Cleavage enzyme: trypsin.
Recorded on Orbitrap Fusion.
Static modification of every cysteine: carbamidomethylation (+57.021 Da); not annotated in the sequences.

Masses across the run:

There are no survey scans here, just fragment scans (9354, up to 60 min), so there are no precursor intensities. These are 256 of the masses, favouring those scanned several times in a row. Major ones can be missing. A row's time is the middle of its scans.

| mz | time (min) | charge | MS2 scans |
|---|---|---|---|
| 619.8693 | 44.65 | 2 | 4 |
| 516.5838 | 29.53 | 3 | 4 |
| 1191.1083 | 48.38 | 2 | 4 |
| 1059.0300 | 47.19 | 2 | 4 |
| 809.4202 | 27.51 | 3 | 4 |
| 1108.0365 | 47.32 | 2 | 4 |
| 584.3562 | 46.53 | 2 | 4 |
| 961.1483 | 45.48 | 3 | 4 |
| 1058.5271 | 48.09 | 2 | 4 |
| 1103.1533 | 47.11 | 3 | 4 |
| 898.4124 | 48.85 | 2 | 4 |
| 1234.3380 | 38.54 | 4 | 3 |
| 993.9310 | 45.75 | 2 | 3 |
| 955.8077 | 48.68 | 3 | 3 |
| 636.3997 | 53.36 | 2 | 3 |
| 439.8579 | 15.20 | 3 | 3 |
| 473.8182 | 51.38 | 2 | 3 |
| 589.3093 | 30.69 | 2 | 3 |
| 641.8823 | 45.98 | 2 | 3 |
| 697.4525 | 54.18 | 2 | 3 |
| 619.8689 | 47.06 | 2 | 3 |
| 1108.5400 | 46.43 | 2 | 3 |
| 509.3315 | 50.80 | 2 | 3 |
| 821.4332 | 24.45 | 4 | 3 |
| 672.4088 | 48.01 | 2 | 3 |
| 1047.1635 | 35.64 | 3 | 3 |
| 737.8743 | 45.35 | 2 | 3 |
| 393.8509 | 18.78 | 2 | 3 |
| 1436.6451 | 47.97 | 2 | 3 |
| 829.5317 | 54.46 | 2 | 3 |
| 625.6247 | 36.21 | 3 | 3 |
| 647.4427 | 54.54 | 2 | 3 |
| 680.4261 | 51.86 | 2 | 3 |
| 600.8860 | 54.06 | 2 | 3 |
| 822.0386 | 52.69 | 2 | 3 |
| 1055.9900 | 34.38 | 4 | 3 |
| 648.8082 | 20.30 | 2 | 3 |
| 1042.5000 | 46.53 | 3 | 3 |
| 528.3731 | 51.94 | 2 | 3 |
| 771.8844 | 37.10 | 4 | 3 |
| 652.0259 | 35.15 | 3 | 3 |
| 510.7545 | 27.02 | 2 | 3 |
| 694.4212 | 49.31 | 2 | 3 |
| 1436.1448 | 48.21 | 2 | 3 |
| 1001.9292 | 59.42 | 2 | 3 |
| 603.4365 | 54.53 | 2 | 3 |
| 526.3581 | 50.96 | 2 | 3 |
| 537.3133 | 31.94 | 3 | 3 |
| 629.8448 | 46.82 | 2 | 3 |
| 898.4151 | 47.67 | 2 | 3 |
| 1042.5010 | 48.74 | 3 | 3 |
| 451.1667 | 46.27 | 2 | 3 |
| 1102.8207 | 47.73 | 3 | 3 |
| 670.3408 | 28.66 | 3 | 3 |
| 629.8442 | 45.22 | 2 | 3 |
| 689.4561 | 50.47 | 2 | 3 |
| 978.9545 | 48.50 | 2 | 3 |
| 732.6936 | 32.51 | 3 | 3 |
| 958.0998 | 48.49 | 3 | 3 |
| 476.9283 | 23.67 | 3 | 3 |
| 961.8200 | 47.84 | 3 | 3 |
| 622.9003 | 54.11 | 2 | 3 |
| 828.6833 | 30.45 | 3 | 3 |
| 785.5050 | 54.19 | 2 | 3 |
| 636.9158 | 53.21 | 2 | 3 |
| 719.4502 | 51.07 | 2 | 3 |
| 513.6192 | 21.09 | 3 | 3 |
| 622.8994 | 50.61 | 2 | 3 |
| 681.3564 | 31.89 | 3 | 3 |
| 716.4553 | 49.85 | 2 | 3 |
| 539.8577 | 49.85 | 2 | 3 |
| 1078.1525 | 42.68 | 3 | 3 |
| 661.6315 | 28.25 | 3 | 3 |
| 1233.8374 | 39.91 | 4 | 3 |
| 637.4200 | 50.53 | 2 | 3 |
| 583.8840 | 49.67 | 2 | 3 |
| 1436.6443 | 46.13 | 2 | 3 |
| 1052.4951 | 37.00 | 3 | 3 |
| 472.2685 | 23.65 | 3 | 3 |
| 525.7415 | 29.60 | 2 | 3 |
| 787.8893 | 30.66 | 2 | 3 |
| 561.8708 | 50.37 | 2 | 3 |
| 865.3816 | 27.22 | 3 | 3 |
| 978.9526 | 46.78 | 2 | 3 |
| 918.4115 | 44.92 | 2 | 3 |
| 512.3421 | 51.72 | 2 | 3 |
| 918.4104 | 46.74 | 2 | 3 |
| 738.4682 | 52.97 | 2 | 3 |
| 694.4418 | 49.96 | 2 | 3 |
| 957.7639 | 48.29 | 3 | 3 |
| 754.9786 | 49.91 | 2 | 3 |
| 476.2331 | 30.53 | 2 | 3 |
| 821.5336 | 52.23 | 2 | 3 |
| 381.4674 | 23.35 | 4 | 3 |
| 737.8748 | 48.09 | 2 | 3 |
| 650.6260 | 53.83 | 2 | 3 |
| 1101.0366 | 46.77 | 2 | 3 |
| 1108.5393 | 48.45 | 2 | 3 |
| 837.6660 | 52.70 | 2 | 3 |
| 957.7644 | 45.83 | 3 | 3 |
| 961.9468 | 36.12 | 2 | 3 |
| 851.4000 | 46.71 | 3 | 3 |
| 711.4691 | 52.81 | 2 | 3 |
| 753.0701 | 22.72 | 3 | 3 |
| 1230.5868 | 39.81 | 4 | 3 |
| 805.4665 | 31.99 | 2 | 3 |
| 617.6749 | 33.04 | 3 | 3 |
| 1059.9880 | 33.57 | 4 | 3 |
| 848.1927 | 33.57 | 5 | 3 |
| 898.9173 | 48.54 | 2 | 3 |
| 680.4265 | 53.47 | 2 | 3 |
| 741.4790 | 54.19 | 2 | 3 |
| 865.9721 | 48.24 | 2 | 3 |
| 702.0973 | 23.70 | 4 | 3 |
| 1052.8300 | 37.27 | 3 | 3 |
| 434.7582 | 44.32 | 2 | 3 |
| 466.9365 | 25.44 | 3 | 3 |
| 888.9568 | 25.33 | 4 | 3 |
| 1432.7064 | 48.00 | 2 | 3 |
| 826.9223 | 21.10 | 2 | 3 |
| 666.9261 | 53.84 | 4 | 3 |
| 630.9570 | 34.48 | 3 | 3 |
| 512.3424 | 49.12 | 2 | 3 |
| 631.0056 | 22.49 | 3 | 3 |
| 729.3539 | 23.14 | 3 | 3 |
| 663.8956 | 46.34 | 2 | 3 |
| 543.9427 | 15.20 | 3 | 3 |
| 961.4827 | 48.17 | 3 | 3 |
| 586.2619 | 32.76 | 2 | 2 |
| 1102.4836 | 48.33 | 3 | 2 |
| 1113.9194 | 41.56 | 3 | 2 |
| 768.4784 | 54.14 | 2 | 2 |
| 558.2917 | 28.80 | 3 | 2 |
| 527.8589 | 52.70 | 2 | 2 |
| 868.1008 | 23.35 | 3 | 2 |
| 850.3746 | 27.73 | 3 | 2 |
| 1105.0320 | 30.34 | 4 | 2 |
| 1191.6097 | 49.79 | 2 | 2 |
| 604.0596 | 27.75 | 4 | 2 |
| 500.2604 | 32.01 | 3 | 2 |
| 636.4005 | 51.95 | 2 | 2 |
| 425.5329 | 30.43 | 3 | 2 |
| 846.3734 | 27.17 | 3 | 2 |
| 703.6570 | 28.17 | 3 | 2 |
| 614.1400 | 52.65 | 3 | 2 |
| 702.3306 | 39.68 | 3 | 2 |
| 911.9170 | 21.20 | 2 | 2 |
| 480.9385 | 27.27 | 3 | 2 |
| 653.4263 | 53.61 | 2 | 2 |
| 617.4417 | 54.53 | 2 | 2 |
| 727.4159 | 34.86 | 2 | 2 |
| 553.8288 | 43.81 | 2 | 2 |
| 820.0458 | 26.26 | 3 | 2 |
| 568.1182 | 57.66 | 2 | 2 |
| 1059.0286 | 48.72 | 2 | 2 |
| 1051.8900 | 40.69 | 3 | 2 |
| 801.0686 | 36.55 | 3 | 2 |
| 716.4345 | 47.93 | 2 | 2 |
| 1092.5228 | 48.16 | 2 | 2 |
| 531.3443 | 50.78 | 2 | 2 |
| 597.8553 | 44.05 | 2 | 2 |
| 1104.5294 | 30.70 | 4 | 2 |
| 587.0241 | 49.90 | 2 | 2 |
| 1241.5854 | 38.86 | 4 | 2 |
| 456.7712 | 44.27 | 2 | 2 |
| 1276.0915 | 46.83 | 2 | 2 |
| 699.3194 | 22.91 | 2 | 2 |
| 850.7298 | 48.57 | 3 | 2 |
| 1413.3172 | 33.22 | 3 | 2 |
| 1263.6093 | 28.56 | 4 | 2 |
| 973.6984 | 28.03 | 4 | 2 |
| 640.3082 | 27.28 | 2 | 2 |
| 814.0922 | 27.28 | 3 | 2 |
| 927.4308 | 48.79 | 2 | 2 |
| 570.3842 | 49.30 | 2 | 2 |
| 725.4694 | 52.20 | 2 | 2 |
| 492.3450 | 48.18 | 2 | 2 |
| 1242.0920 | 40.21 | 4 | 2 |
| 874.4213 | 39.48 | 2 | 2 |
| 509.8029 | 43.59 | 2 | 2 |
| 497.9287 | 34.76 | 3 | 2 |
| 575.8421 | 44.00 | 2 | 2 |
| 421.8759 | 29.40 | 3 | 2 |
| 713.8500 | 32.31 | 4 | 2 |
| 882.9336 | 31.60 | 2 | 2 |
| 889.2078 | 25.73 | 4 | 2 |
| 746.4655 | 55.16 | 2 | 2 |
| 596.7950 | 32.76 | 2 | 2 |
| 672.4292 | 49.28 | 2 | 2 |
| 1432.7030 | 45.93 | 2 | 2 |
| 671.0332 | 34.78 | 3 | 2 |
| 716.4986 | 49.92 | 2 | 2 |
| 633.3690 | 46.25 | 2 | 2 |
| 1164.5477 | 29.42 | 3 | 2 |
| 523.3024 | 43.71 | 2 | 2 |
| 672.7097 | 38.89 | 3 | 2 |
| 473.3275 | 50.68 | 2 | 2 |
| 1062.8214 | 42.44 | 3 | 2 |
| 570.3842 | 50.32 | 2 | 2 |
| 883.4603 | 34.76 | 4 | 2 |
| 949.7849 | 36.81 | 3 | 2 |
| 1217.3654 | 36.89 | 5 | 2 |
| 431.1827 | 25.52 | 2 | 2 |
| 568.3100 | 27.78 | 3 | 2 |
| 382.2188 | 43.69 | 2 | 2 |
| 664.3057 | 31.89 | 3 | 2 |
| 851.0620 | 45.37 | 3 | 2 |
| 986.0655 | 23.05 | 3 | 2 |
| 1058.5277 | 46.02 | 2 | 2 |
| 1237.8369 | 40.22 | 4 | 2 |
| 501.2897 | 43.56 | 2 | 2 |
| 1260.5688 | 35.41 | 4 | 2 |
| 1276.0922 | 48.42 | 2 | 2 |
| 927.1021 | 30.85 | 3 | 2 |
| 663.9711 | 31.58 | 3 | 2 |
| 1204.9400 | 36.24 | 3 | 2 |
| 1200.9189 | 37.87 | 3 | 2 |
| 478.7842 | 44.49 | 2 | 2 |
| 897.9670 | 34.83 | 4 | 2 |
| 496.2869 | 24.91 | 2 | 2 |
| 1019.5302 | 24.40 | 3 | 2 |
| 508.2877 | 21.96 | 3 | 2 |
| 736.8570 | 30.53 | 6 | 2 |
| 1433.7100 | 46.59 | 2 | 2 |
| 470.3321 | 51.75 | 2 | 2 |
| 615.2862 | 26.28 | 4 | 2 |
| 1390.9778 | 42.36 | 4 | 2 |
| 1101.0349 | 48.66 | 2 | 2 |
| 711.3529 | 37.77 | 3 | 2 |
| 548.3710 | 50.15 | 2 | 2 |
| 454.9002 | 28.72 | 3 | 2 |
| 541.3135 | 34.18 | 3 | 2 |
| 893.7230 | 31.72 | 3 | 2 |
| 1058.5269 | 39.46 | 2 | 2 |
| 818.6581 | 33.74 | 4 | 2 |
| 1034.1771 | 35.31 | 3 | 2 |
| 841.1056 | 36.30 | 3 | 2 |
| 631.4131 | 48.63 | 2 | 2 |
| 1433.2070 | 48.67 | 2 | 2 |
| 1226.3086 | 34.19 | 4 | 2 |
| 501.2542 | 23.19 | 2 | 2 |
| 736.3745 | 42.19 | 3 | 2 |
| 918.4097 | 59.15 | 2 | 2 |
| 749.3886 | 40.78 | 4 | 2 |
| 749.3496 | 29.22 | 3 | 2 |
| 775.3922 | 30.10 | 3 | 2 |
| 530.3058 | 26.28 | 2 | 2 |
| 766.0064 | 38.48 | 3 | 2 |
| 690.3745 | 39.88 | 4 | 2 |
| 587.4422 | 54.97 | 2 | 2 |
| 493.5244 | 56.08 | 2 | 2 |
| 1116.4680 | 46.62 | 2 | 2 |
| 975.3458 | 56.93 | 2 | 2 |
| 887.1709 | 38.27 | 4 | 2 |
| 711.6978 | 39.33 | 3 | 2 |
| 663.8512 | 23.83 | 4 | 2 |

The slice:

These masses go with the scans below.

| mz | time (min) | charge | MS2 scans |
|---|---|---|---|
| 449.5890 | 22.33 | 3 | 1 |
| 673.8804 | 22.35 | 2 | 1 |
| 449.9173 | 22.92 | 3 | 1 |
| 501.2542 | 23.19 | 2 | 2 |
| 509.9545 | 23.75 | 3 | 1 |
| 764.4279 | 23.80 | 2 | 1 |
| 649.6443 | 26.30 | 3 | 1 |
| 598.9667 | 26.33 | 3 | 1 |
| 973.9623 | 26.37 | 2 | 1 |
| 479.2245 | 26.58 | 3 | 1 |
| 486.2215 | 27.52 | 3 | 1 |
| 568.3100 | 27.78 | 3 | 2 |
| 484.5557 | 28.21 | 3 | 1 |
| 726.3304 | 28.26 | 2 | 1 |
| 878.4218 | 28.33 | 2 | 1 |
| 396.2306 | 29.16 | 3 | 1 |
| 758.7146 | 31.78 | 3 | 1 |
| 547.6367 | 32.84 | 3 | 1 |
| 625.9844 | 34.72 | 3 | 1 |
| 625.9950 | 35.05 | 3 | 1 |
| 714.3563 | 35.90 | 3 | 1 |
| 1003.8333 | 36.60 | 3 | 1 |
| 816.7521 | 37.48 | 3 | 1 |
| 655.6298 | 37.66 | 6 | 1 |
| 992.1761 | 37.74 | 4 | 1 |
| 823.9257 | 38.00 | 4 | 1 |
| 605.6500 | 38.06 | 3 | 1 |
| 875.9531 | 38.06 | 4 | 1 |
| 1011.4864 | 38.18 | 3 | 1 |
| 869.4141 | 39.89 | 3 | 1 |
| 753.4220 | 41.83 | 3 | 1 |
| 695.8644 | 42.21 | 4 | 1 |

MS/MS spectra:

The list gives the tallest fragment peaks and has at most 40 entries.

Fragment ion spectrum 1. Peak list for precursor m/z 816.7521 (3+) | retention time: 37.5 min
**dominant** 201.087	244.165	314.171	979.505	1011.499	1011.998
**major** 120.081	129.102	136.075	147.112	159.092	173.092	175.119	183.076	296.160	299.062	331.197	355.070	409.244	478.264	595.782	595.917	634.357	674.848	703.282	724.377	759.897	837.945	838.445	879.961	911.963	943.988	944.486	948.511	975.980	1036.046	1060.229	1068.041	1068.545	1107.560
Ions assigned: y1+ +K at 147.112 | y2+ +P at 244.165 | y3+ +S at 331.197 | y4+ +F at 478.264 | y6+ +GV at 634.357 | y10+ at 948.511 | y13++ +RED at 674.848 | y14++ +V at 724.377 | y15++ +A at 759.897 | y17++ +GV at 837.945 | y19++ +EM(ox) at 975.980 | y20++ +A at 1011.499 | y21++ +L at 1068.041 | b2+ +EA at 201.087 | b3+ +L at 314.171 | y1-H2O+ at 129.102 | y19-CH4SO++ at 943.988 | y20-CH4SO++ at 979.505 | y21-CH4SO++ at 1036.046 | b2-H2O+ at 183.076 | b3-H2O+ at 296.160 | b4-H2O+ at 409.244 | a2+ at 173.092 | imm F at 120.081 | y17++ 13C at 838.445 | y19-CH4SO++ 13C at 944.486 | y20++ 13C at 1011.998 | y21++ 13C at 1068.545
Candidate peptides: {"EALLAEM(ox)GVAVREDGGTVGVFSPK": "99%"}

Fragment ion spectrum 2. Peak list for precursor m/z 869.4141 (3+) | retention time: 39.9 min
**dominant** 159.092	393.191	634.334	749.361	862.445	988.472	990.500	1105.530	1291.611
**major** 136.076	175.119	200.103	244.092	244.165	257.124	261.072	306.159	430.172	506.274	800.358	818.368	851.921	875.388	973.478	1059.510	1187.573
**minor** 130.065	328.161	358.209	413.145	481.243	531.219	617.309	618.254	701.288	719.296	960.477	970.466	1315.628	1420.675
Ions assigned: y1+ +R at 175.119 | y2+ +M at 306.159 | y3+ +S at 393.191 | y4+ +L at 506.274 | y5+ +Q at 634.334 | y6+ +D at 749.361 | y7+ +L at 862.445 | y8+ +Q at 990.500 | y9+ +D at 1105.530 | y10+ +W at 1291.611 | b4+ at 531.219 | b5+ +S at 618.254 | b6+ +T at 719.296 | b7+ +V at 818.368 | b8+ +G at 875.388 | b9+ +L at 988.472 | b10+ +A at 1059.510 | b11+ +Q at 1187.573 | b12+ +Q at 1315.628 | y5-NH3+ at 617.309 | y8-NH3+ at 973.478 | b6-H2O+ at 701.288 | b7-H2O+ at 800.358 | b9-H2O+ at 970.466 | a9+ at 960.477 | internal-AQ at 200.103 | internal-DQ at 244.092 | internal-QQ at 257.124 | internal-AQQ at 328.161 | internal-QWD at 430.172 | imm Y at 136.076 | imm W at 159.092
Candidate peptides: {"YTEHSTVGLAQQWDQLDQLSMR": "99%"}

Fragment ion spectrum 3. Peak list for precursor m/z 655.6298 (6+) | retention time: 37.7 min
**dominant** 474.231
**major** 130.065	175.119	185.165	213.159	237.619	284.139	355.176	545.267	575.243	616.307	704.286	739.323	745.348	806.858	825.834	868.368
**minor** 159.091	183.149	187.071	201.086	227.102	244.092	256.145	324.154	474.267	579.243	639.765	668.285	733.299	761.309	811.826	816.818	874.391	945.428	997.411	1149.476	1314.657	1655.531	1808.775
Ions assigned: y1+ +R at 175.119 | y4+ +PSD at 474.231 | y4++ at 237.619 | y5+ +A at 545.267 | y6+ +A at 616.307 | y7+ +E at 745.348 | y8+ +E at 874.391 | y9+ +A at 945.428 | y16++ at 806.858 | b2+ +VI at 213.159 | a2+ at 185.165 | internal-EG at 187.071 | internal-EA at 201.086 | internal-PE at 227.102 | internal-QD at 244.092 | internal-PW-CO at 256.145 | internal-PW at 284.139 | internal-PPE at 324.154 | internal-PWA at 355.176 | imm W at 159.091
Candidate peptides: {"VIPLAQDHEDENEEGGEVPWAPPEGSEAAEEAAPSDR picked at isotope +1": "90%"}

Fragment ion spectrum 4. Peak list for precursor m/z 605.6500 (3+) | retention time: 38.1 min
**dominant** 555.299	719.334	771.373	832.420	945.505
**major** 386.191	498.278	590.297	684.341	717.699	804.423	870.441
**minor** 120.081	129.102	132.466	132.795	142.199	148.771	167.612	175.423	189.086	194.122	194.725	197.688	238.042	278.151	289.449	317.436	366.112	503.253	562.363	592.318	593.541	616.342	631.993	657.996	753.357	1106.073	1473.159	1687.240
Ions assigned: y4+ at 498.278 | y5+ +G at 555.299 | y5++ at 278.151 | y6+ +E at 684.341 | y7+ +S at 771.373 | y7++ at 386.191 | y8+ +V at 870.441 | b5+ at 590.297 | b6+ +E at 719.334 | b7+ +L at 832.420 | b8+ +I at 945.505 | y7-H2O+ at 753.357 | a7+ at 804.423
Candidate peptides: {"(pyro)-QEVIHELIVSEGSHVR": "99%"}

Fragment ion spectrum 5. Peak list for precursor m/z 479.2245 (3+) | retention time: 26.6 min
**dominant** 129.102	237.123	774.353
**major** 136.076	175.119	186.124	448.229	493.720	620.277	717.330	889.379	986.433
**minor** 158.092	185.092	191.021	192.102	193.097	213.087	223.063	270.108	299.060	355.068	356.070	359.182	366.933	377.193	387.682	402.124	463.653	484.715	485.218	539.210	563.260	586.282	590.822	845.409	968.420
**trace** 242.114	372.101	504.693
Ions assigned: y1+ +R at 175.119 | y2+ +W(ox) at 377.193 | y3+ +A at 448.229 | y4+ +D at 563.260 | y5+ +G at 620.277 | y6+ +P at 717.330 | y7+ +G at 774.353 | y7++ at 387.682 | y8+ +D at 889.379 | y9+ +P at 986.433 | y9++ at 493.720 | y11++ +GK at 586.282 | y1-NH3+ at 158.092 | y2-H2O+ at 359.182 | y9-H2O+ at 968.420 | y9-H2O++ at 484.715 | a2+ at 237.123 | internal-PD-CO at 185.092 | internal-GK at 186.124 | internal-PD at 213.087 | internal-PDG at 270.108 | internal-PDGPGD at 539.210 | imm Y at 136.076 | y9-H2O++ 13C at 485.218
Candidate peptides: {"TYGKPDGPGDAW(ox)R": "90%"}

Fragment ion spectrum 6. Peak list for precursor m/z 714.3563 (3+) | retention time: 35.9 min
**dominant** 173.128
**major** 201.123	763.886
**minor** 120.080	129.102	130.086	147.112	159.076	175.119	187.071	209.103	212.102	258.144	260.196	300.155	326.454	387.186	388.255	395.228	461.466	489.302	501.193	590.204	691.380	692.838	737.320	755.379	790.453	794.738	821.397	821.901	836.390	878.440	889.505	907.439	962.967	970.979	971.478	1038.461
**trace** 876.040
Ions assigned: y1+ +K at 147.112 | y2+ +L at 260.196 | y3+ +Q at 388.255 | y4+ +T at 489.302 | y6+ +AM at 691.380 | y7+ +V at 790.453 | y8+ +V at 889.505 | y14++ at 763.886 | y15++ +D at 821.397 | y18++ +GEL at 970.979 | b2+ +SI at 201.123 | b3+ +G at 258.144 | b4+ +E at 387.186 | y1-H2O+ at 129.102 | y1-NH3+ at 130.086 | y14-NH3++ at 755.379 | a2+ at 173.128 | internal-GE-CO at 159.076 | internal-GE at 187.071 | internal-PN at 212.102 | internal-IGE at 300.155 | internal-PNSSD at 501.193 | y15++ 13C at 821.901 | y18++ 13C at 971.478
Candidate peptides: {"SIGELDPNSSDHVVAMTQLK": "99%"}

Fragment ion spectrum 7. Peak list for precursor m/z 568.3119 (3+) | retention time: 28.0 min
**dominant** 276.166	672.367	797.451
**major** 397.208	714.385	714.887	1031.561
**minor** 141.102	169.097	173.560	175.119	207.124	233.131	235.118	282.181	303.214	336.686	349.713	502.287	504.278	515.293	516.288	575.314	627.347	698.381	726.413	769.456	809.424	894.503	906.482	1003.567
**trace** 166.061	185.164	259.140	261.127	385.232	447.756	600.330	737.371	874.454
Ions assigned: y1+ +R at 175.119 | y2+ +T at 276.166 | y4+ +LD at 504.278 | y5+ +A at 575.314 | y6+ +P at 672.367 | y6++ at 336.686 | y7+ +H at 809.424 | y8+ +P at 906.482 | b5+ at 627.347 | b6+ +V at 726.413 | b7+ +A at 797.451 | b8+ +P at 894.503 | b8++ at 447.756 | b9+ +H at 1031.561 | b9++ at 516.288 | b11++ +PA at 600.330 | b13++ +LD at 714.385 | y2-NH3+ at 259.140 | y13-NH3++ at 737.371 | a2+ at 185.164 | a7+ at 769.456 | a9+ at 1003.567 | internal-AP-CO at 141.102 | internal-AP at 169.097 | internal-PH-CO at 207.124 | internal-PH at 235.118 | internal-PAL at 282.181 | internal-EVAP at 397.208 | b13++ 13C at 714.887
Candidate peptides: {"VLREEVAPHPALDTR": "99%"}

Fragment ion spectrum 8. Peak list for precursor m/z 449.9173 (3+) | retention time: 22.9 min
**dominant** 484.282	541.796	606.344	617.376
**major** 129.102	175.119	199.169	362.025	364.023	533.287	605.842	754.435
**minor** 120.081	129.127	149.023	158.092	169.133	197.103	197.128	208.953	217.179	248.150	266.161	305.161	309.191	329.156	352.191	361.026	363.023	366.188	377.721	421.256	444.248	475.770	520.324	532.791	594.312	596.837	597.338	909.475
Ions assigned: y1+ +R at 175.119 | y3+ +VF at 421.256 | y4+ +V at 520.324 | y5+ +P at 617.376 | y5++ at 309.191 | y6+ +H at 754.435 | y6++ at 377.721 | y8++ +GR at 484.282 | y9++ +N(deam) at 541.796 | y10++ +K at 605.842 | b2+ +HK at 266.161 | b5+ +N(deam)GR at 594.312 | b6++ +H at 366.188 | y1-NH3+ at 158.092 | y2-NH3+ at 305.161 | y8-NH3++ at 475.770 | y9-NH3++ at 533.287 | b2-H2O+ at 248.150 | b8-H2O+ at 909.475 | internal-PV-CO at 169.133 | internal-PV at 197.128 | internal-N(deam)GR at 329.156 | imm F at 120.081 | y10++ 13C at 606.344
Candidate peptides: {"HKN(deam)GRHPVVFR": "99%"}

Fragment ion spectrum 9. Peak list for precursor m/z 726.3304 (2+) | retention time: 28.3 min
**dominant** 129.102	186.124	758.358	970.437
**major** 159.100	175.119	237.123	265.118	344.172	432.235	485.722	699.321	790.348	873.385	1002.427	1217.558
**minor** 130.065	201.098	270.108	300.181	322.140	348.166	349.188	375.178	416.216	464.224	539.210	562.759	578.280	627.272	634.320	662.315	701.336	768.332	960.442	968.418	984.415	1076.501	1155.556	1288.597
Ions assigned: no assignments
Candidate peptides: not identified

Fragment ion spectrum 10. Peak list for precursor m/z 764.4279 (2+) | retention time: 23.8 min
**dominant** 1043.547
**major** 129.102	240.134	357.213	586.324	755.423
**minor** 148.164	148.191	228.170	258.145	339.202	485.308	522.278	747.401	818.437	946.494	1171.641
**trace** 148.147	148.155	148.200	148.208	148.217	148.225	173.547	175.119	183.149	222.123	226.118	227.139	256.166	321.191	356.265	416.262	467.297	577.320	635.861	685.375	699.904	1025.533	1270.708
Ions assigned: y1+ +R at 175.119 | y3+ +QL at 416.262 | y6+ +TTE at 747.401 | y7+ +A at 818.437 | y8+ +Q at 946.494 | y9+ +P at 1043.547 | y9++ at 522.278 | y10+ +K at 1171.641 | y10++ at 586.324 | y11+ +V at 1270.708 | y11++ at 635.861 | y12++ +K at 699.904 | b2+ +EK at 258.145 | b3+ +V at 357.213 | b4+ +K at 485.308 | y9-H2O+ at 1025.533 | y10-H2O++ at 577.320 | b2-H2O+ at 240.134 | b3-H2O+ at 339.202 | b4-H2O+ at 467.297 | p-H2O++ at 755.423 | internal-PQ at 226.118 | internal-KV at 228.170 | internal-KVK at 356.265
Candidate peptides: {"EKVKPQATTEQLR": "99%"}

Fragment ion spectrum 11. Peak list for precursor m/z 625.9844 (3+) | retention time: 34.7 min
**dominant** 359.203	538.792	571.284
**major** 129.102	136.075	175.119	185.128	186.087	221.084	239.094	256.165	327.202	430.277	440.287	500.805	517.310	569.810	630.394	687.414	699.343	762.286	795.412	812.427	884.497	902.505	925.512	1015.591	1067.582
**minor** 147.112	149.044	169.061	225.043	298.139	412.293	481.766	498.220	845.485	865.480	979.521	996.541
Ions assigned: y1+ +R at 175.119 | y4+ +GVV at 430.277 | y5+ +S at 517.310 | y6+ +I at 630.394 | y7+ +G at 687.414 | y9+ +GT at 845.485 | y10+ +G at 902.505 | y11+ +L at 1015.591 | b7+ at 762.286 | y10-H2O+ at 884.497 | internal-GVV at 256.165 | internal-VLGG at 327.202
Candidate peptides: {"SDDKDNSVLGGTGISGVVR": "99%"}

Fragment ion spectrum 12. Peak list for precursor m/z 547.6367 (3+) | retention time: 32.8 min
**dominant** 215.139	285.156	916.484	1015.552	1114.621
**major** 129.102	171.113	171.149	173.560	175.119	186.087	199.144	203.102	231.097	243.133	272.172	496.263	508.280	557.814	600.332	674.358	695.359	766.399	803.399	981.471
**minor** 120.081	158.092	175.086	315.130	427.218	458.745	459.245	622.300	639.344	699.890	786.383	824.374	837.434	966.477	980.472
Ions assigned: y1+ +R at 175.119 | y5+ at 674.358 | y6+ +E at 803.399 | y7+ +L at 916.484 | y7++ at 458.745 | y8+ +V at 1015.552 | y8++ at 508.280 | y9+ +V at 1114.621 | y9++ at 557.814 | y12++ +NAV at 699.890 | b2+ +LE at 243.133 | y1-NH3+ at 158.092 | a2+ at 215.139 | internal-AV at 171.113 | internal-VV-CO at 171.149 | internal-NA at 186.087 | internal-VV at 199.144 | internal-NAV at 285.156 | internal-ENA at 315.130 | y7++ 13C at 459.245
Candidate peptides: {"LENAVVVLENEQKR": "99%"}
Likely co-fragmented peptide: TEFPSLEAAAQPSHR [z=3] - b2+ at 231.097 | y4+ at 496.263 | y6+ at 695.359 | y7+ at 766.399 | y8+ at 837.434 | y9+ at 966.477

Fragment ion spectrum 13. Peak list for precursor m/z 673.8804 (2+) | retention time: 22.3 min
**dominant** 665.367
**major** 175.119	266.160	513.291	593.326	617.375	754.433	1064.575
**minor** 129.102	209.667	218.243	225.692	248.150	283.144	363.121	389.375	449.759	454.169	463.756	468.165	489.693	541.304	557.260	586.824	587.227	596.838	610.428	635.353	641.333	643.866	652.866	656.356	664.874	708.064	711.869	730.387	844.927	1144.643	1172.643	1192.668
Compared with scan 8, this peptide measures about 0.98 Da lighter. Shared peaks include scan 8's b2+, y1+, y5+ and y6+. Shifted by that mass, divided by the ion's charge: that scan's b5+ to 593.326, y9++ to 541.304.
Ions assigned: y1+ +R at 175.119 | y5+ at 617.375 | y6+ +H at 754.433 | y9++ +NGR at 541.304 | b2+ +HK at 266.160 | b5+ +NGR at 593.326 | b6+ +H at 730.387 | b8++ +PV at 463.756 | b9++ +V at 513.291 | b10+ +F at 1172.643 | b10++ at 586.824 | y9-NH3+ at 1064.575 | y10-NH3+ at 1192.668 | y10-NH3++ at 596.838 | b2-H2O+ at 248.150 | a10+ at 1144.643 | p-H2O++ at 664.874 | p-NH3++ at 665.367
Candidate peptides: {"HKNGRHPVVFR": "99%"}

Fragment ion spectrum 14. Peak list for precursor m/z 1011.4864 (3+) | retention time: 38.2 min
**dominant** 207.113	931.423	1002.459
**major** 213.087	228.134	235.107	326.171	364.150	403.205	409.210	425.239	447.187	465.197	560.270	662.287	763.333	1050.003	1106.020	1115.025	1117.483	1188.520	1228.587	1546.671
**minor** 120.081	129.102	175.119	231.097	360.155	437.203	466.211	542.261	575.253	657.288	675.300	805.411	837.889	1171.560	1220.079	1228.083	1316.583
Ions assigned: y1+ +R at 175.119 | y3+ +NN at 403.205 | y5+ +GD at 575.253 | y6+ +S at 662.287 | y7+ +T at 763.333 | y9+ +PA at 931.423 | y9++ at 466.211 | y10+ +A at 1002.459 | y11+ +D at 1117.483 | y12+ +A at 1188.520 | y13+ +Q at 1316.583 | y15+ +TE at 1546.671 | y16++ +K at 837.889 | y20++ at 1050.003 | y23++ +NIE at 1228.083 | b2+ +SF at 235.107 | b3+ +E at 364.150 | b4+ +T at 465.197 | b7+ +LNI at 805.411 | y21-NH3++ at 1106.020 | b4-H2O+ at 447.187 | b5-H2O+ at 560.270 | b6-NH3+ at 675.300 | a2+ at 207.113 | a4+ at 437.203 | internal-PD at 213.087 | internal-LN at 228.134 | internal-ET at 231.097 | internal-PDI at 326.171 | internal-PDIV at 425.239 | imm F at 120.081 | y23++ 13C at 1228.587
Candidate peptides: {"SFETLNIEPDIVKTEQADAPATSGDNNR": "99%"}

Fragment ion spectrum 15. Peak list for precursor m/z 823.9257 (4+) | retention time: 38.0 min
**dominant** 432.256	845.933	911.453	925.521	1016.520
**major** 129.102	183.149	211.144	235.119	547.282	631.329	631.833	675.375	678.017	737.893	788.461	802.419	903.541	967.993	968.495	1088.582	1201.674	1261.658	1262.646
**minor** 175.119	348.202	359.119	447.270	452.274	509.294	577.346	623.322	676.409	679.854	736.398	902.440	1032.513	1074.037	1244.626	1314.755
Ions assigned: y1+ +R at 175.119 | y4+ +GVT at 432.256 | y5+ +D at 547.282 | y6+ +K at 675.375 | y7+ +I at 788.461 | y8+ +H at 925.521 | y9+ +Y at 1088.582 | y10+ +L at 1201.674 | y11+ +L at 1314.755 | y12++ +C at 737.893 | y13++ +E at 802.419 | y14++ +S at 845.933 | y15++ +M at 911.453 | y16++ +L at 967.993 | y17++ +P at 1016.520 | y17+++ at 678.017 | y18++ +D at 1074.037 | b5+ at 577.346 | b6+ +V at 676.409 | b8+ +NL at 903.541 | b8++ at 452.274 | b9++ +N at 509.294 | b11+ +ED at 1261.658 | b11++ at 631.329 | b12++ +P at 679.854 | b13++ +L at 736.398 | y15-H2O++ at 902.440 | b11-NH3+ at 1244.626 | internal-PL-CO at 183.149 | internal-PL at 211.144 | internal-PH at 235.119 | internal-PHL at 348.202 | internal-NED at 359.119 | internal-PHLV at 447.270 | b11++ 13C at 631.833 | y16++ 13C at 968.495
Candidate peptides: {"KTPHLVNLNEDPLMSECLLYHIKDGVTR": "99%"}

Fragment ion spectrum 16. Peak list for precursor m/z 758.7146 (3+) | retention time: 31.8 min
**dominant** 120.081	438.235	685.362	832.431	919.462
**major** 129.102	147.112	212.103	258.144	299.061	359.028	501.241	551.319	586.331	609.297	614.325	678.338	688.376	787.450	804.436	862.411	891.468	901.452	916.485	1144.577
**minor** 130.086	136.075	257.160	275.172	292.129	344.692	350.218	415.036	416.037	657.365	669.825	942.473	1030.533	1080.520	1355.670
Ions assigned: y1+ +K at 147.112 | y2+ +Q at 275.172 | y3+ +Y at 438.235 | y4+ +I at 551.319 | y5+ +H at 688.376 | y5++ at 344.692 | y6+ +V at 787.450 | y7+ +E at 916.485 | y8+ +N at 1030.533 | y9+ +N at 1144.577 | y11+ +PN at 1355.670 | y11++ at 678.338 | b4+ at 501.241 | b5+ +I at 614.325 | b6+ +A at 685.362 | b7+ +F at 832.431 | b8+ +S at 919.462 | b15++ at 862.411 | y1-H2O+ at 129.102 | y1-NH3+ at 130.086 | y2-H2O+ at 257.160 | y2-NH3+ at 258.144 | y11-NH3++ at 669.825 | y16-H2O++ at 942.473 | b8-H2O+ at 901.452 | a5+ at 586.331 | a6+ at 657.365 | a7+ at 804.436 | a8+ at 891.468 | internal-PN at 212.103 | internal-YQ at 292.129 | internal-VHI at 350.218 | imm F at 120.081 | imm Y at 136.075
Candidate peptides: {"DRTQIAFSPNNNEVHIYQK": "99%"}

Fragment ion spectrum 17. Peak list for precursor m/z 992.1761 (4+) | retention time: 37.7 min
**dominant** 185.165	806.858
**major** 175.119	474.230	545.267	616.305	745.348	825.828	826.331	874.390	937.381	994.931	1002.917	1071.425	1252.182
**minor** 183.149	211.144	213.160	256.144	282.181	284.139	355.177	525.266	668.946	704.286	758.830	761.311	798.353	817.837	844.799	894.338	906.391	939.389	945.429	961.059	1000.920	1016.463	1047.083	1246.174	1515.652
Ions assigned: y1+ +R at 175.119 | y4+ +PSD at 474.230 | y5+ +A at 545.267 | y6+ +A at 616.305 | y7+ +E at 745.348 | y8+ +E at 874.390 | y9+ +A at 945.429 | y10+ +A at 1016.463 | y15+ at 1515.652 | y16++ +P at 806.858 | b2+ +VI at 213.160 | a2+ at 185.165 | internal-IP-CO at 183.149 | internal-IP at 211.144 | internal-PW-CO at 256.144 | internal-PLA at 282.181 | internal-PW at 284.139 | internal-PWA at 355.177 | internal-PLAQD at 525.266
Candidate peptides: {"VIPLAQDHEDENEEGGEVPWAPPEGSEAAEEAAPSDR, carrying a calcium ion in place of two protons (+37.947 Da) at an undetermined site": "40%"}

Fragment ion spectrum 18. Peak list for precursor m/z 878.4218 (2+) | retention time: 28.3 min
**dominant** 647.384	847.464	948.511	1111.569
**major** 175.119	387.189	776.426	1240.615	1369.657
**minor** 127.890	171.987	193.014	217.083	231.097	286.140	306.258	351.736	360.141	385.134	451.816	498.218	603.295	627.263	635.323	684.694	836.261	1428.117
Ions assigned: y1+ +R at 175.119 | y6+ at 647.384 | y7+ +E at 776.426 | y8+ +A at 847.464 | y9+ +T at 948.511 | y10+ +Y at 1111.569 | y11+ +E at 1240.615 | y12+ +E at 1369.657 | b3+ +LGD at 286.140 | b4+ +T at 387.189 | b5-H2O+ at 498.218 | b6-H2O+ at 627.263 | internal-DT at 217.083 | internal-TE at 231.097 | internal-TEE at 360.141
Candidate peptides: {"LGDTEEYTAEGSSIKR": "99%"}

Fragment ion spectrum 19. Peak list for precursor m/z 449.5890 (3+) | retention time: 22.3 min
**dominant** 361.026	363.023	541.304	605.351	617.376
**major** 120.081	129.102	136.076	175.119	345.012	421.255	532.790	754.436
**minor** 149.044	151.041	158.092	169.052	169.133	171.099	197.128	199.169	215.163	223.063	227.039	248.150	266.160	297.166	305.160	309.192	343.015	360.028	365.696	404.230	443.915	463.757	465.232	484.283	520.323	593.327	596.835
Same neutral mass as scan 13, at another charge and at about the same time. Shared peaks include that scan's b2+, b5+, b8++, y1+, y5+, y6+ and y9++.
Ions assigned: y1+ +R at 175.119 | y3+ +VF at 421.255 | y4+ +V at 520.323 | y5+ +P at 617.376 | y5++ at 309.192 | y6+ +H at 754.436 | y8++ +GR at 484.283 | y9++ +N at 541.304 | y10++ +K at 605.351 | b2+ +HK at 266.160 | b5+ +NGR at 593.327 | b5++ at 297.166 | b6++ +H at 365.696 | b8++ +PV at 463.757 | y1-NH3+ at 158.092 | y2-NH3+ at 305.160 | y3-NH3+ at 404.230 | y9-NH3++ at 532.790 | y10-NH3++ at 596.835 | b2-H2O+ at 248.150 | p-NH3+++ at 443.915 | internal-PV-CO at 169.133 | internal-PV at 197.128 | internal-NGRH at 465.232 | imm F at 120.081
Candidate peptides: {"HKNGRHPVVFR": "99%"}

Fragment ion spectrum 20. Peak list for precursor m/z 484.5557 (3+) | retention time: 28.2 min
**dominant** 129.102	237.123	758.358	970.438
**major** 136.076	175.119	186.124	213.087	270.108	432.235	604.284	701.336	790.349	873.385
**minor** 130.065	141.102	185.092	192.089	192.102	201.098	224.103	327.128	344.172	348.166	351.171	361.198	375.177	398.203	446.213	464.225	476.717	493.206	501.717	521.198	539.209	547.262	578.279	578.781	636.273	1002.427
Ions assigned: no assignments
Candidate peptides: no peptide assigned

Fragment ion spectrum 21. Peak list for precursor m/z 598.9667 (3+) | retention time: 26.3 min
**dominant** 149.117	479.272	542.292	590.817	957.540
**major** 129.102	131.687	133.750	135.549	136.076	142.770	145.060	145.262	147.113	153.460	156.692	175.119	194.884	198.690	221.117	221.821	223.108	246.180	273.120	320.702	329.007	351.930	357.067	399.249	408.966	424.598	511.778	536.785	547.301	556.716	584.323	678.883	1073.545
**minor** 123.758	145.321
Ions assigned: y1+ +K at 147.113 | y2+ +V at 246.180 | y9+ at 957.540 | y9++ at 479.272 | y10++ +D at 536.785 | b2+ +SG at 145.060 | b3+ +Q at 273.120 | y1-H2O+ at 129.102 | imm Y at 136.076
Candidate peptides: {"SGQVSYTDPATGKQEVK": "90%"}

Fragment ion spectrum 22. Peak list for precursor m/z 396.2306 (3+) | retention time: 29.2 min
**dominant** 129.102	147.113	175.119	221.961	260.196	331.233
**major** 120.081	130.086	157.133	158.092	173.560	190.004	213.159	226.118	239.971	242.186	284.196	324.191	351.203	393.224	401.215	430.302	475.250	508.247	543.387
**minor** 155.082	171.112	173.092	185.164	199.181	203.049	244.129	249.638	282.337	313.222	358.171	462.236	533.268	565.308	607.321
Ions assigned: y1+ +K at 147.113 | y2+ +L at 260.196 | y3+ +A at 331.233 | y4+ +V at 430.302 | y5+ +L at 543.387 | b2+ +DK at 244.129 | b3+ +N at 358.171 | y1-H2O+ at 129.102 | y1-NH3+ at 130.086 | y2-H2O+ at 242.186 | y3-H2O+ at 313.222 | b2-H2O+ at 226.118 | internal-LVA at 284.196 | internal-KNTG at 401.215
Candidate peptides: {"DKNTGQLVALK": "99%"}

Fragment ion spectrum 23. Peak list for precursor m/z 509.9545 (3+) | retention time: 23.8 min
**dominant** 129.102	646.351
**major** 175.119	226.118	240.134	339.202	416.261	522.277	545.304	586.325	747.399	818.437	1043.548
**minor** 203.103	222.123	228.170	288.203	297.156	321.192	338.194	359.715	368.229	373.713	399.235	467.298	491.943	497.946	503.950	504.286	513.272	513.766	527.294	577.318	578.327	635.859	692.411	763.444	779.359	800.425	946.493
The same neutral mass as scan 10, at another charge and at about the same time. Recurring here: that scan's y3+, y6+, y7+, y8+, y9+, y9++, y10++ and y11++.
Ions assigned: y1+ +R at 175.119 | y2+ +L at 288.203 | y3+ +Q at 416.261 | y4+ +E at 545.304 | y5+ +T at 646.351 | y6+ +T at 747.399 | y7+ +A at 818.437 | y8+ +Q at 946.493 | y9+ +P at 1043.548 | y9++ at 522.277 | y10++ +K at 586.325 | y11++ +V at 635.859 | y3-NH3+ at 399.235 | y4-H2O+ at 527.294 | y7-H2O+ at 800.425 | y9-H2O++ at 513.272 | y9-NH3++ at 513.766 | y10-H2O++ at 577.318 | b2-H2O+ at 240.134 | b3-H2O+ at 339.202 | b4-H2O+ at 467.298 | b6-H2O+ at 692.411 | b7-H2O+ at 763.444 | p-H2O+++ at 503.950 | internal-TT at 203.103 | internal-PQ at 226.118 | internal-KV at 228.170 | internal-PQA at 297.156 | p-H2O+++ 13C at 504.286
Candidate peptides: {"EKVKPQATTEQLR": "99%"}

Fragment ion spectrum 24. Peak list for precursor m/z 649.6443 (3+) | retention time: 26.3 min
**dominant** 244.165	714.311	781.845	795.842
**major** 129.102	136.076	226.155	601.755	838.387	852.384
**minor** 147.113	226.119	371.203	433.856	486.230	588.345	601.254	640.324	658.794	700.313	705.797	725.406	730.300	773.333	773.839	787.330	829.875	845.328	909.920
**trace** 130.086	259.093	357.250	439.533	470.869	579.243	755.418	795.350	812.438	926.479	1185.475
Ions assigned: y1+ +K at 147.113 | y2+ +P at 244.165 | y3+ +I at 357.250 | b3+ +RVD at 371.203 | b4+ +D at 486.230 | b5+ +D at 601.254 | b6+ +E at 730.300 | b7+ +D at 845.328 | b10++ +RSN at 601.755 | b12++ +PQ at 714.311 | b13++ +Y at 795.842 | b14++ +I at 852.384 | y1-H2O+ at 129.102 | y1-NH3+ at 130.086 | y2-H2O+ at 226.155 | b10-NH3+ at 1185.475 | b12-NH3++ at 705.797 | b13-NH3++ at 787.330 | internal-PQ at 226.119 | imm Y at 136.076
Candidate peptides: {"RVDDDEDRSNPQYIPK": "99%"}

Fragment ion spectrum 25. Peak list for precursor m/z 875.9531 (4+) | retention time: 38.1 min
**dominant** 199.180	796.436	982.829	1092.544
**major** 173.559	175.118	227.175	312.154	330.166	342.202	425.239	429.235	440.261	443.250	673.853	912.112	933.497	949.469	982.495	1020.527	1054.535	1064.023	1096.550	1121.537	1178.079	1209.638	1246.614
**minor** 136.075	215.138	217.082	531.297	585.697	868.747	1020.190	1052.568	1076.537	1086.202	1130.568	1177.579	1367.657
Ions assigned: y1+ +R at 175.118 | y6+ at 796.436 | y7+ +H at 933.497 | y8+ +Y at 1096.550 | y9+ +L at 1209.638 | y10++ +H at 673.853 | y19++ at 1177.579 | y23+++ at 949.469 | y24+++ +V at 982.495 | y25+++ +L at 1020.190 | b2+ +LL at 227.175 | b3+ +D at 342.202 | b4+ +T at 443.250 | b4-H2O+ at 425.239 | a2+ at 199.180 | internal-TL at 215.138 | internal-DT at 217.082 | internal-LDT-H2O at 312.154 | internal-LDT at 330.166 | internal-DTLV at 429.235 | imm Y at 136.075 | y24+++ 13C at 982.829 | y25+++ 13C at 1020.527 | y19++ 13C at 1178.079
Candidate peptides: {"LLDTLVLNQHLDKDYSTNAHLYHPTFYLR": "90%"}

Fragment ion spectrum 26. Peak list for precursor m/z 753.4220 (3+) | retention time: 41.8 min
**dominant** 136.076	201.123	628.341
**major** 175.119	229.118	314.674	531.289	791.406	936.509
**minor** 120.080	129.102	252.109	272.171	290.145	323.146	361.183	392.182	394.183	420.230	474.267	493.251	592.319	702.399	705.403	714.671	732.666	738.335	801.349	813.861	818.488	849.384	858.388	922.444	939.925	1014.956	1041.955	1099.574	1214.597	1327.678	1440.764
Ions assigned: y1+ +R at 175.119 | y2+ +P at 272.171 | y6+ at 702.399 | y7++ +H at 420.230 | y8+ +P at 936.509 | y9+ +Y at 1099.574 | y10+ +D at 1214.597 | y11+ +L at 1327.678 | y12+ +L at 1440.764 | b3+ +GGH at 252.109 | b4+ +A at 323.146 | b5+ +A at 394.183 | b6+ +V at 493.251 | b7+ +V at 592.319 | b8+ +L at 705.403 | b9+ +L at 818.488 | internal-LDY at 392.182 | imm Y at 136.076
Candidate peptides: {"GGHAAVVLLLLDYPHSVMLPR": "99%"}

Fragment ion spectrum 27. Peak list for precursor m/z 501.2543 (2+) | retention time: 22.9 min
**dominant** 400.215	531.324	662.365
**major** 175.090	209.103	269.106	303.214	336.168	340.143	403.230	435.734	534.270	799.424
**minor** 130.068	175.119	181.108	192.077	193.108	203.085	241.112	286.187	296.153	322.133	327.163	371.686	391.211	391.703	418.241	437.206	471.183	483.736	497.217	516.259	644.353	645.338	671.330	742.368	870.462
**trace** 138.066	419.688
Ions assigned: y2+ +RK at 303.214 | y3+ +D at 418.241 | y4+ +I at 531.324 | y5+ +M at 662.365 | y6+ +H at 799.424 | y6++ at 400.215 | y7+ +A at 870.462 | y7++ at 435.734 | b2+ +MA at 203.085 | b3+ +H at 340.143 | b4+ +M at 471.183 | y2-NH3+ at 286.187 | y5-H2O+ at 644.353 | y5-NH3+ at 645.338 | y6-H2O++ at 391.211 | y6-NH3++ at 391.703 | b3-H2O+ at 322.133 | b7-NH3++ at 419.688 | a2+ at 175.090 | internal-AH-CO at 181.108 | internal-AH at 209.103 | internal-HM-CO at 241.112 | internal-HM at 269.106 | internal-HMID at 497.217 | internal-MIDR at 516.259
Candidate peptides: {"MAHMIDRK": "99%"}

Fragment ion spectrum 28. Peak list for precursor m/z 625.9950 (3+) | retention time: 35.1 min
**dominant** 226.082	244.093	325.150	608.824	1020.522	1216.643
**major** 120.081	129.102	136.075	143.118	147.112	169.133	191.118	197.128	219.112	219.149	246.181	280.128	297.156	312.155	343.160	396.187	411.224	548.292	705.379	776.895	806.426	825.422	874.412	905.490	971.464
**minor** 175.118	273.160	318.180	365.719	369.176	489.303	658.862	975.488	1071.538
Ions assigned: y1+ +K at 147.112 | y2+ +V at 246.181 | y4+ +KD at 489.303 | y6+ +SE at 705.379 | y7+ +T at 806.426 | y8+ +V at 905.490 | y9+ +D at 1020.522 | y11+ +PV at 1216.643 | y11++ at 608.824 | b2+ +EN at 244.093 | b3+ +V at 343.160 | y1-H2O+ at 129.102 | b2-H2O+ at 226.082 | b3-H2O+ at 325.150 | b4-H2O+ at 396.187 | internal-VP-CO at 169.133 | internal-AF-CO at 191.118 | internal-VP at 197.128 | internal-AF at 219.112 | internal-PVD at 312.155 | internal-VAF at 318.180 | internal-VPVD at 411.224 | imm F at 120.081
Candidate peptides: {"ENVAFVPVDVTSEKDVK": "99%"}

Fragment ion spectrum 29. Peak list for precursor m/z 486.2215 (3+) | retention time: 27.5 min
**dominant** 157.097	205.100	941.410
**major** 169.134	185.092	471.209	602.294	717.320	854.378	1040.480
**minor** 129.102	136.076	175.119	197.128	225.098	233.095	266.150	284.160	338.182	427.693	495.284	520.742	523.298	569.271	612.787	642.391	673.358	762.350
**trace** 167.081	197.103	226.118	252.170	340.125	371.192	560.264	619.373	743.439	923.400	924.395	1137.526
Ions assigned: y1+ +R at 175.119 | y2+ +Y at 338.182 | y4+ +TY at 602.294 | y5+ +D at 717.320 | y6+ +H at 854.378 | y6++ at 427.693 | y7+ +S at 941.410 | y7++ at 471.209 | y8+ +V at 1040.480 | y8++ at 520.742 | y9+ +P at 1137.526 | y9++ at 569.271 | y10++ +S at 612.787 | b2+ +TM at 233.095 | y7-H2O+ at 923.400 | y9-H2O++ at 560.264 | a2+ at 205.100 | internal-SP-CO at 157.097 | internal-SP-H2O at 167.081 | internal-PV-CO at 169.134 | internal-SP at 185.092 | internal-SH-CO at 197.103 | internal-PV at 197.128 | internal-SH at 225.098 | internal-SPV-H2O at 266.150 | internal-SPV at 284.160 | internal-SHD at 340.125 | internal-SPVS at 371.192 | imm Y at 136.076 | y7-H2O+ 13C at 924.395
Candidate peptides: {"TMSPVSHDTYYR": "99%"}

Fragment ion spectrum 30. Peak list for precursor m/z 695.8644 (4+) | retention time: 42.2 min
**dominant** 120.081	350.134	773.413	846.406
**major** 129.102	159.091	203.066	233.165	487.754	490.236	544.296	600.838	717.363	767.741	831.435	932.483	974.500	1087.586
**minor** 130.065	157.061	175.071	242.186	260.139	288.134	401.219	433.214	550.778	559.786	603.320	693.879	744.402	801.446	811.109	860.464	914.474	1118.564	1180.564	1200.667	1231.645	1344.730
Ions assigned: y4+ at 433.214 | y5+ +G at 490.236 | y6+ +L at 603.320 | y7+ +N at 717.363 | y8+ +E at 846.406 | y9+ +K at 974.500 | y9++ at 487.754 | y10+ +L at 1087.586 | y10++ at 544.296 | y11+ +L at 1200.667 | y11++ at 600.838 | y12++ +W at 693.879 | y13++ +T at 744.402 | y20+++ at 773.413 | y21+++ +I at 811.109 | b2+ +SD at 203.066 | b3+ +F at 350.134 | b10+ at 1180.564 | a2+ at 175.071 | internal-LK at 242.186 | internal-TW-CO at 260.139 | internal-TW at 288.134 | internal-LTW at 401.219 | imm F at 120.081 | imm W at 159.091
Candidate peptides: {"SDFIPYRDSVLTWLLKENLGGNSR": "99%"}

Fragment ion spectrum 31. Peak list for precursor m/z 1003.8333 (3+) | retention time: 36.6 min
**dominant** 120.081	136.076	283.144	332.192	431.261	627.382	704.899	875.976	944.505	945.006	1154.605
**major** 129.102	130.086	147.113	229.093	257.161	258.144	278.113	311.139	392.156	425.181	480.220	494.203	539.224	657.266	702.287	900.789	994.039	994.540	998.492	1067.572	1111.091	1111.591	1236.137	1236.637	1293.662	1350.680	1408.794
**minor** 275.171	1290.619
Ions assigned: y1+ +K at 147.113 | y2+ +Q at 275.171 | y3+ +G at 332.192 | y4+ +V at 431.261 | y6+ +PV at 627.382 | y13+ at 1408.794 | y13++ at 704.899 | y17++ at 875.976 | y18++ +H at 944.505 | y19++ +V at 994.039 | y20++ +F at 1067.572 | y21++ +S at 1111.091 | y22++ +S at 1154.605 | y23++ +Y at 1236.137 | b2+ +FY at 311.139 | b3+ +N at 425.181 | b4+ +N at 539.224 | b5+ +Y at 702.287 | y1-H2O+ at 129.102 | y1-NH3+ at 130.086 | y2-H2O+ at 257.161 | y2-NH3+ at 258.144 | a2+ at 283.144 | internal-NN at 229.093 | internal-YN at 278.113 | internal-YNN at 392.156 | imm F at 120.081 | imm Y at 136.076 | y18++ 13C at 945.006 | y19++ 13C at 994.540 | y21++ 13C at 1111.591 | y23++ 13C at 1236.637
Candidate peptides: {"FYNNYSSFVHGGLDAPNRETLPVVGQK": "99%"}

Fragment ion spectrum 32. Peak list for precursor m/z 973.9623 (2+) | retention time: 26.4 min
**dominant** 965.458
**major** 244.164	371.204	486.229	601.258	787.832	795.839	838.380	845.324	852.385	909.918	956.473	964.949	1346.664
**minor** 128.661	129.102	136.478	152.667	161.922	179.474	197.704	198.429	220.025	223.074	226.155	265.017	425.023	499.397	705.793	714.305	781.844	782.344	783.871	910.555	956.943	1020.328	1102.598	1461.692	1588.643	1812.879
The same neutral mass as scan 24, in a different charge state and at about the same time. Recurring here: scan 24's b3+, b4+, b5+, b7+, b12++, b13++, b14++ and y2+.
Ions assigned: y2+ +PK at 244.164 | y9+ at 1102.598 | y11+ +ED at 1346.664 | y12+ +D at 1461.692 | b3+ +RVD at 371.204 | b4+ +D at 486.229 | b5+ +D at 601.258 | b7+ +ED at 845.324 | b12++ at 714.305 | b13++ +Y at 795.839 | b14++ +I at 852.385 | y1-H2O+ at 129.102 | y2-H2O+ at 226.155 | b12-NH3++ at 705.793 | p-H2O++ at 964.949
Candidate peptides: {"RVDDDEDRSNPQYIPK": "90%"}

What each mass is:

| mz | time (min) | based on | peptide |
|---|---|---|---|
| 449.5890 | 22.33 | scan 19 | HKNGRHPVVFR |
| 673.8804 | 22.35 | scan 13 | HKNGRHPVVFR |
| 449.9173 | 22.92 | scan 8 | HKN(deam)GRHPVVFR |
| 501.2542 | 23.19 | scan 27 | MAHMIDRK |
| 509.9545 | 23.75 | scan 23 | EKVKPQATTEQLR |
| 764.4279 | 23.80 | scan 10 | EKVKPQATTEQLR |
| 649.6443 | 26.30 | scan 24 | RVDDDEDRSNPQYIPK |
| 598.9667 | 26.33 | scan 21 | SGQVSYTDPATGKQEVK |
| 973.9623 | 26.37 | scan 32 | RVDDDEDRSNPQYIPK |
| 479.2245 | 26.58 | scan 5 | TYGKPDGPGDAW(ox)R |
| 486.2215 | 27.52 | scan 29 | TMSPVSHDTYYR |
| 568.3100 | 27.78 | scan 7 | VLREEVAPHPALDTR |
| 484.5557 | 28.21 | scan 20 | unknown |
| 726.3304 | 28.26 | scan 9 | unknown |
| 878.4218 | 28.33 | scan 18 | LGDTEEYTAEGSSIKR |
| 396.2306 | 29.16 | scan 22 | DKNTGQLVALK |
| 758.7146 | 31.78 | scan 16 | DRTQIAFSPNNNEVHIYQK |
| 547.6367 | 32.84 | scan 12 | LENAVVVLENEQKR |
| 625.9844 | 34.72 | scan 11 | SDDKDNSVLGGTGISGVVR |
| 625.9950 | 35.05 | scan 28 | ENVAFVPVDVTSEKDVK |
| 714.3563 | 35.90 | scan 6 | SIGELDPNSSDHVVAMTQLK |
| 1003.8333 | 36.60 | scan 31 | FYNNYSSFVHGGLDAPNRETLPVVGQK |
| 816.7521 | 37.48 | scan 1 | EALLAEM(ox)GVAVREDGGTVGVFSPK |
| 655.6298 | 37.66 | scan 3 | VIPLAQDHEDENEEGGEVPWAPPEGSEAAEEAAPSDR picked at isotope +1 |
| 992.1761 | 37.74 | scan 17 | VIPLAQDHEDENEEGGEVPWAPPEGSEAAEEAAPSDR with a calcium ion in place of two protons (+37.947 Da); the site is not settled (only a guess) |
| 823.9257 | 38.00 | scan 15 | KTPHLVNLNEDPLMSECLLYHIKDGVTR |
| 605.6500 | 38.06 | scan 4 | (pyro)-QEVIHELIVSEGSHVR |
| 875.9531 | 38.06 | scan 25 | LLDTLVLNQHLDKDYSTNAHLYHPTFYLR |
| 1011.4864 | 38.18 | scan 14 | SFETLNIEPDIVKTEQADAPATSGDNNR |
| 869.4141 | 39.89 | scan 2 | YTEHSTVGLAQQWDQLDQLSMR |
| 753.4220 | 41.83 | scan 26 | GGHAAVVLLLLDYPHSVMLPR |
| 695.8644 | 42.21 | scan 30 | SDFIPYRDSVLTWLLKENLGGNSR |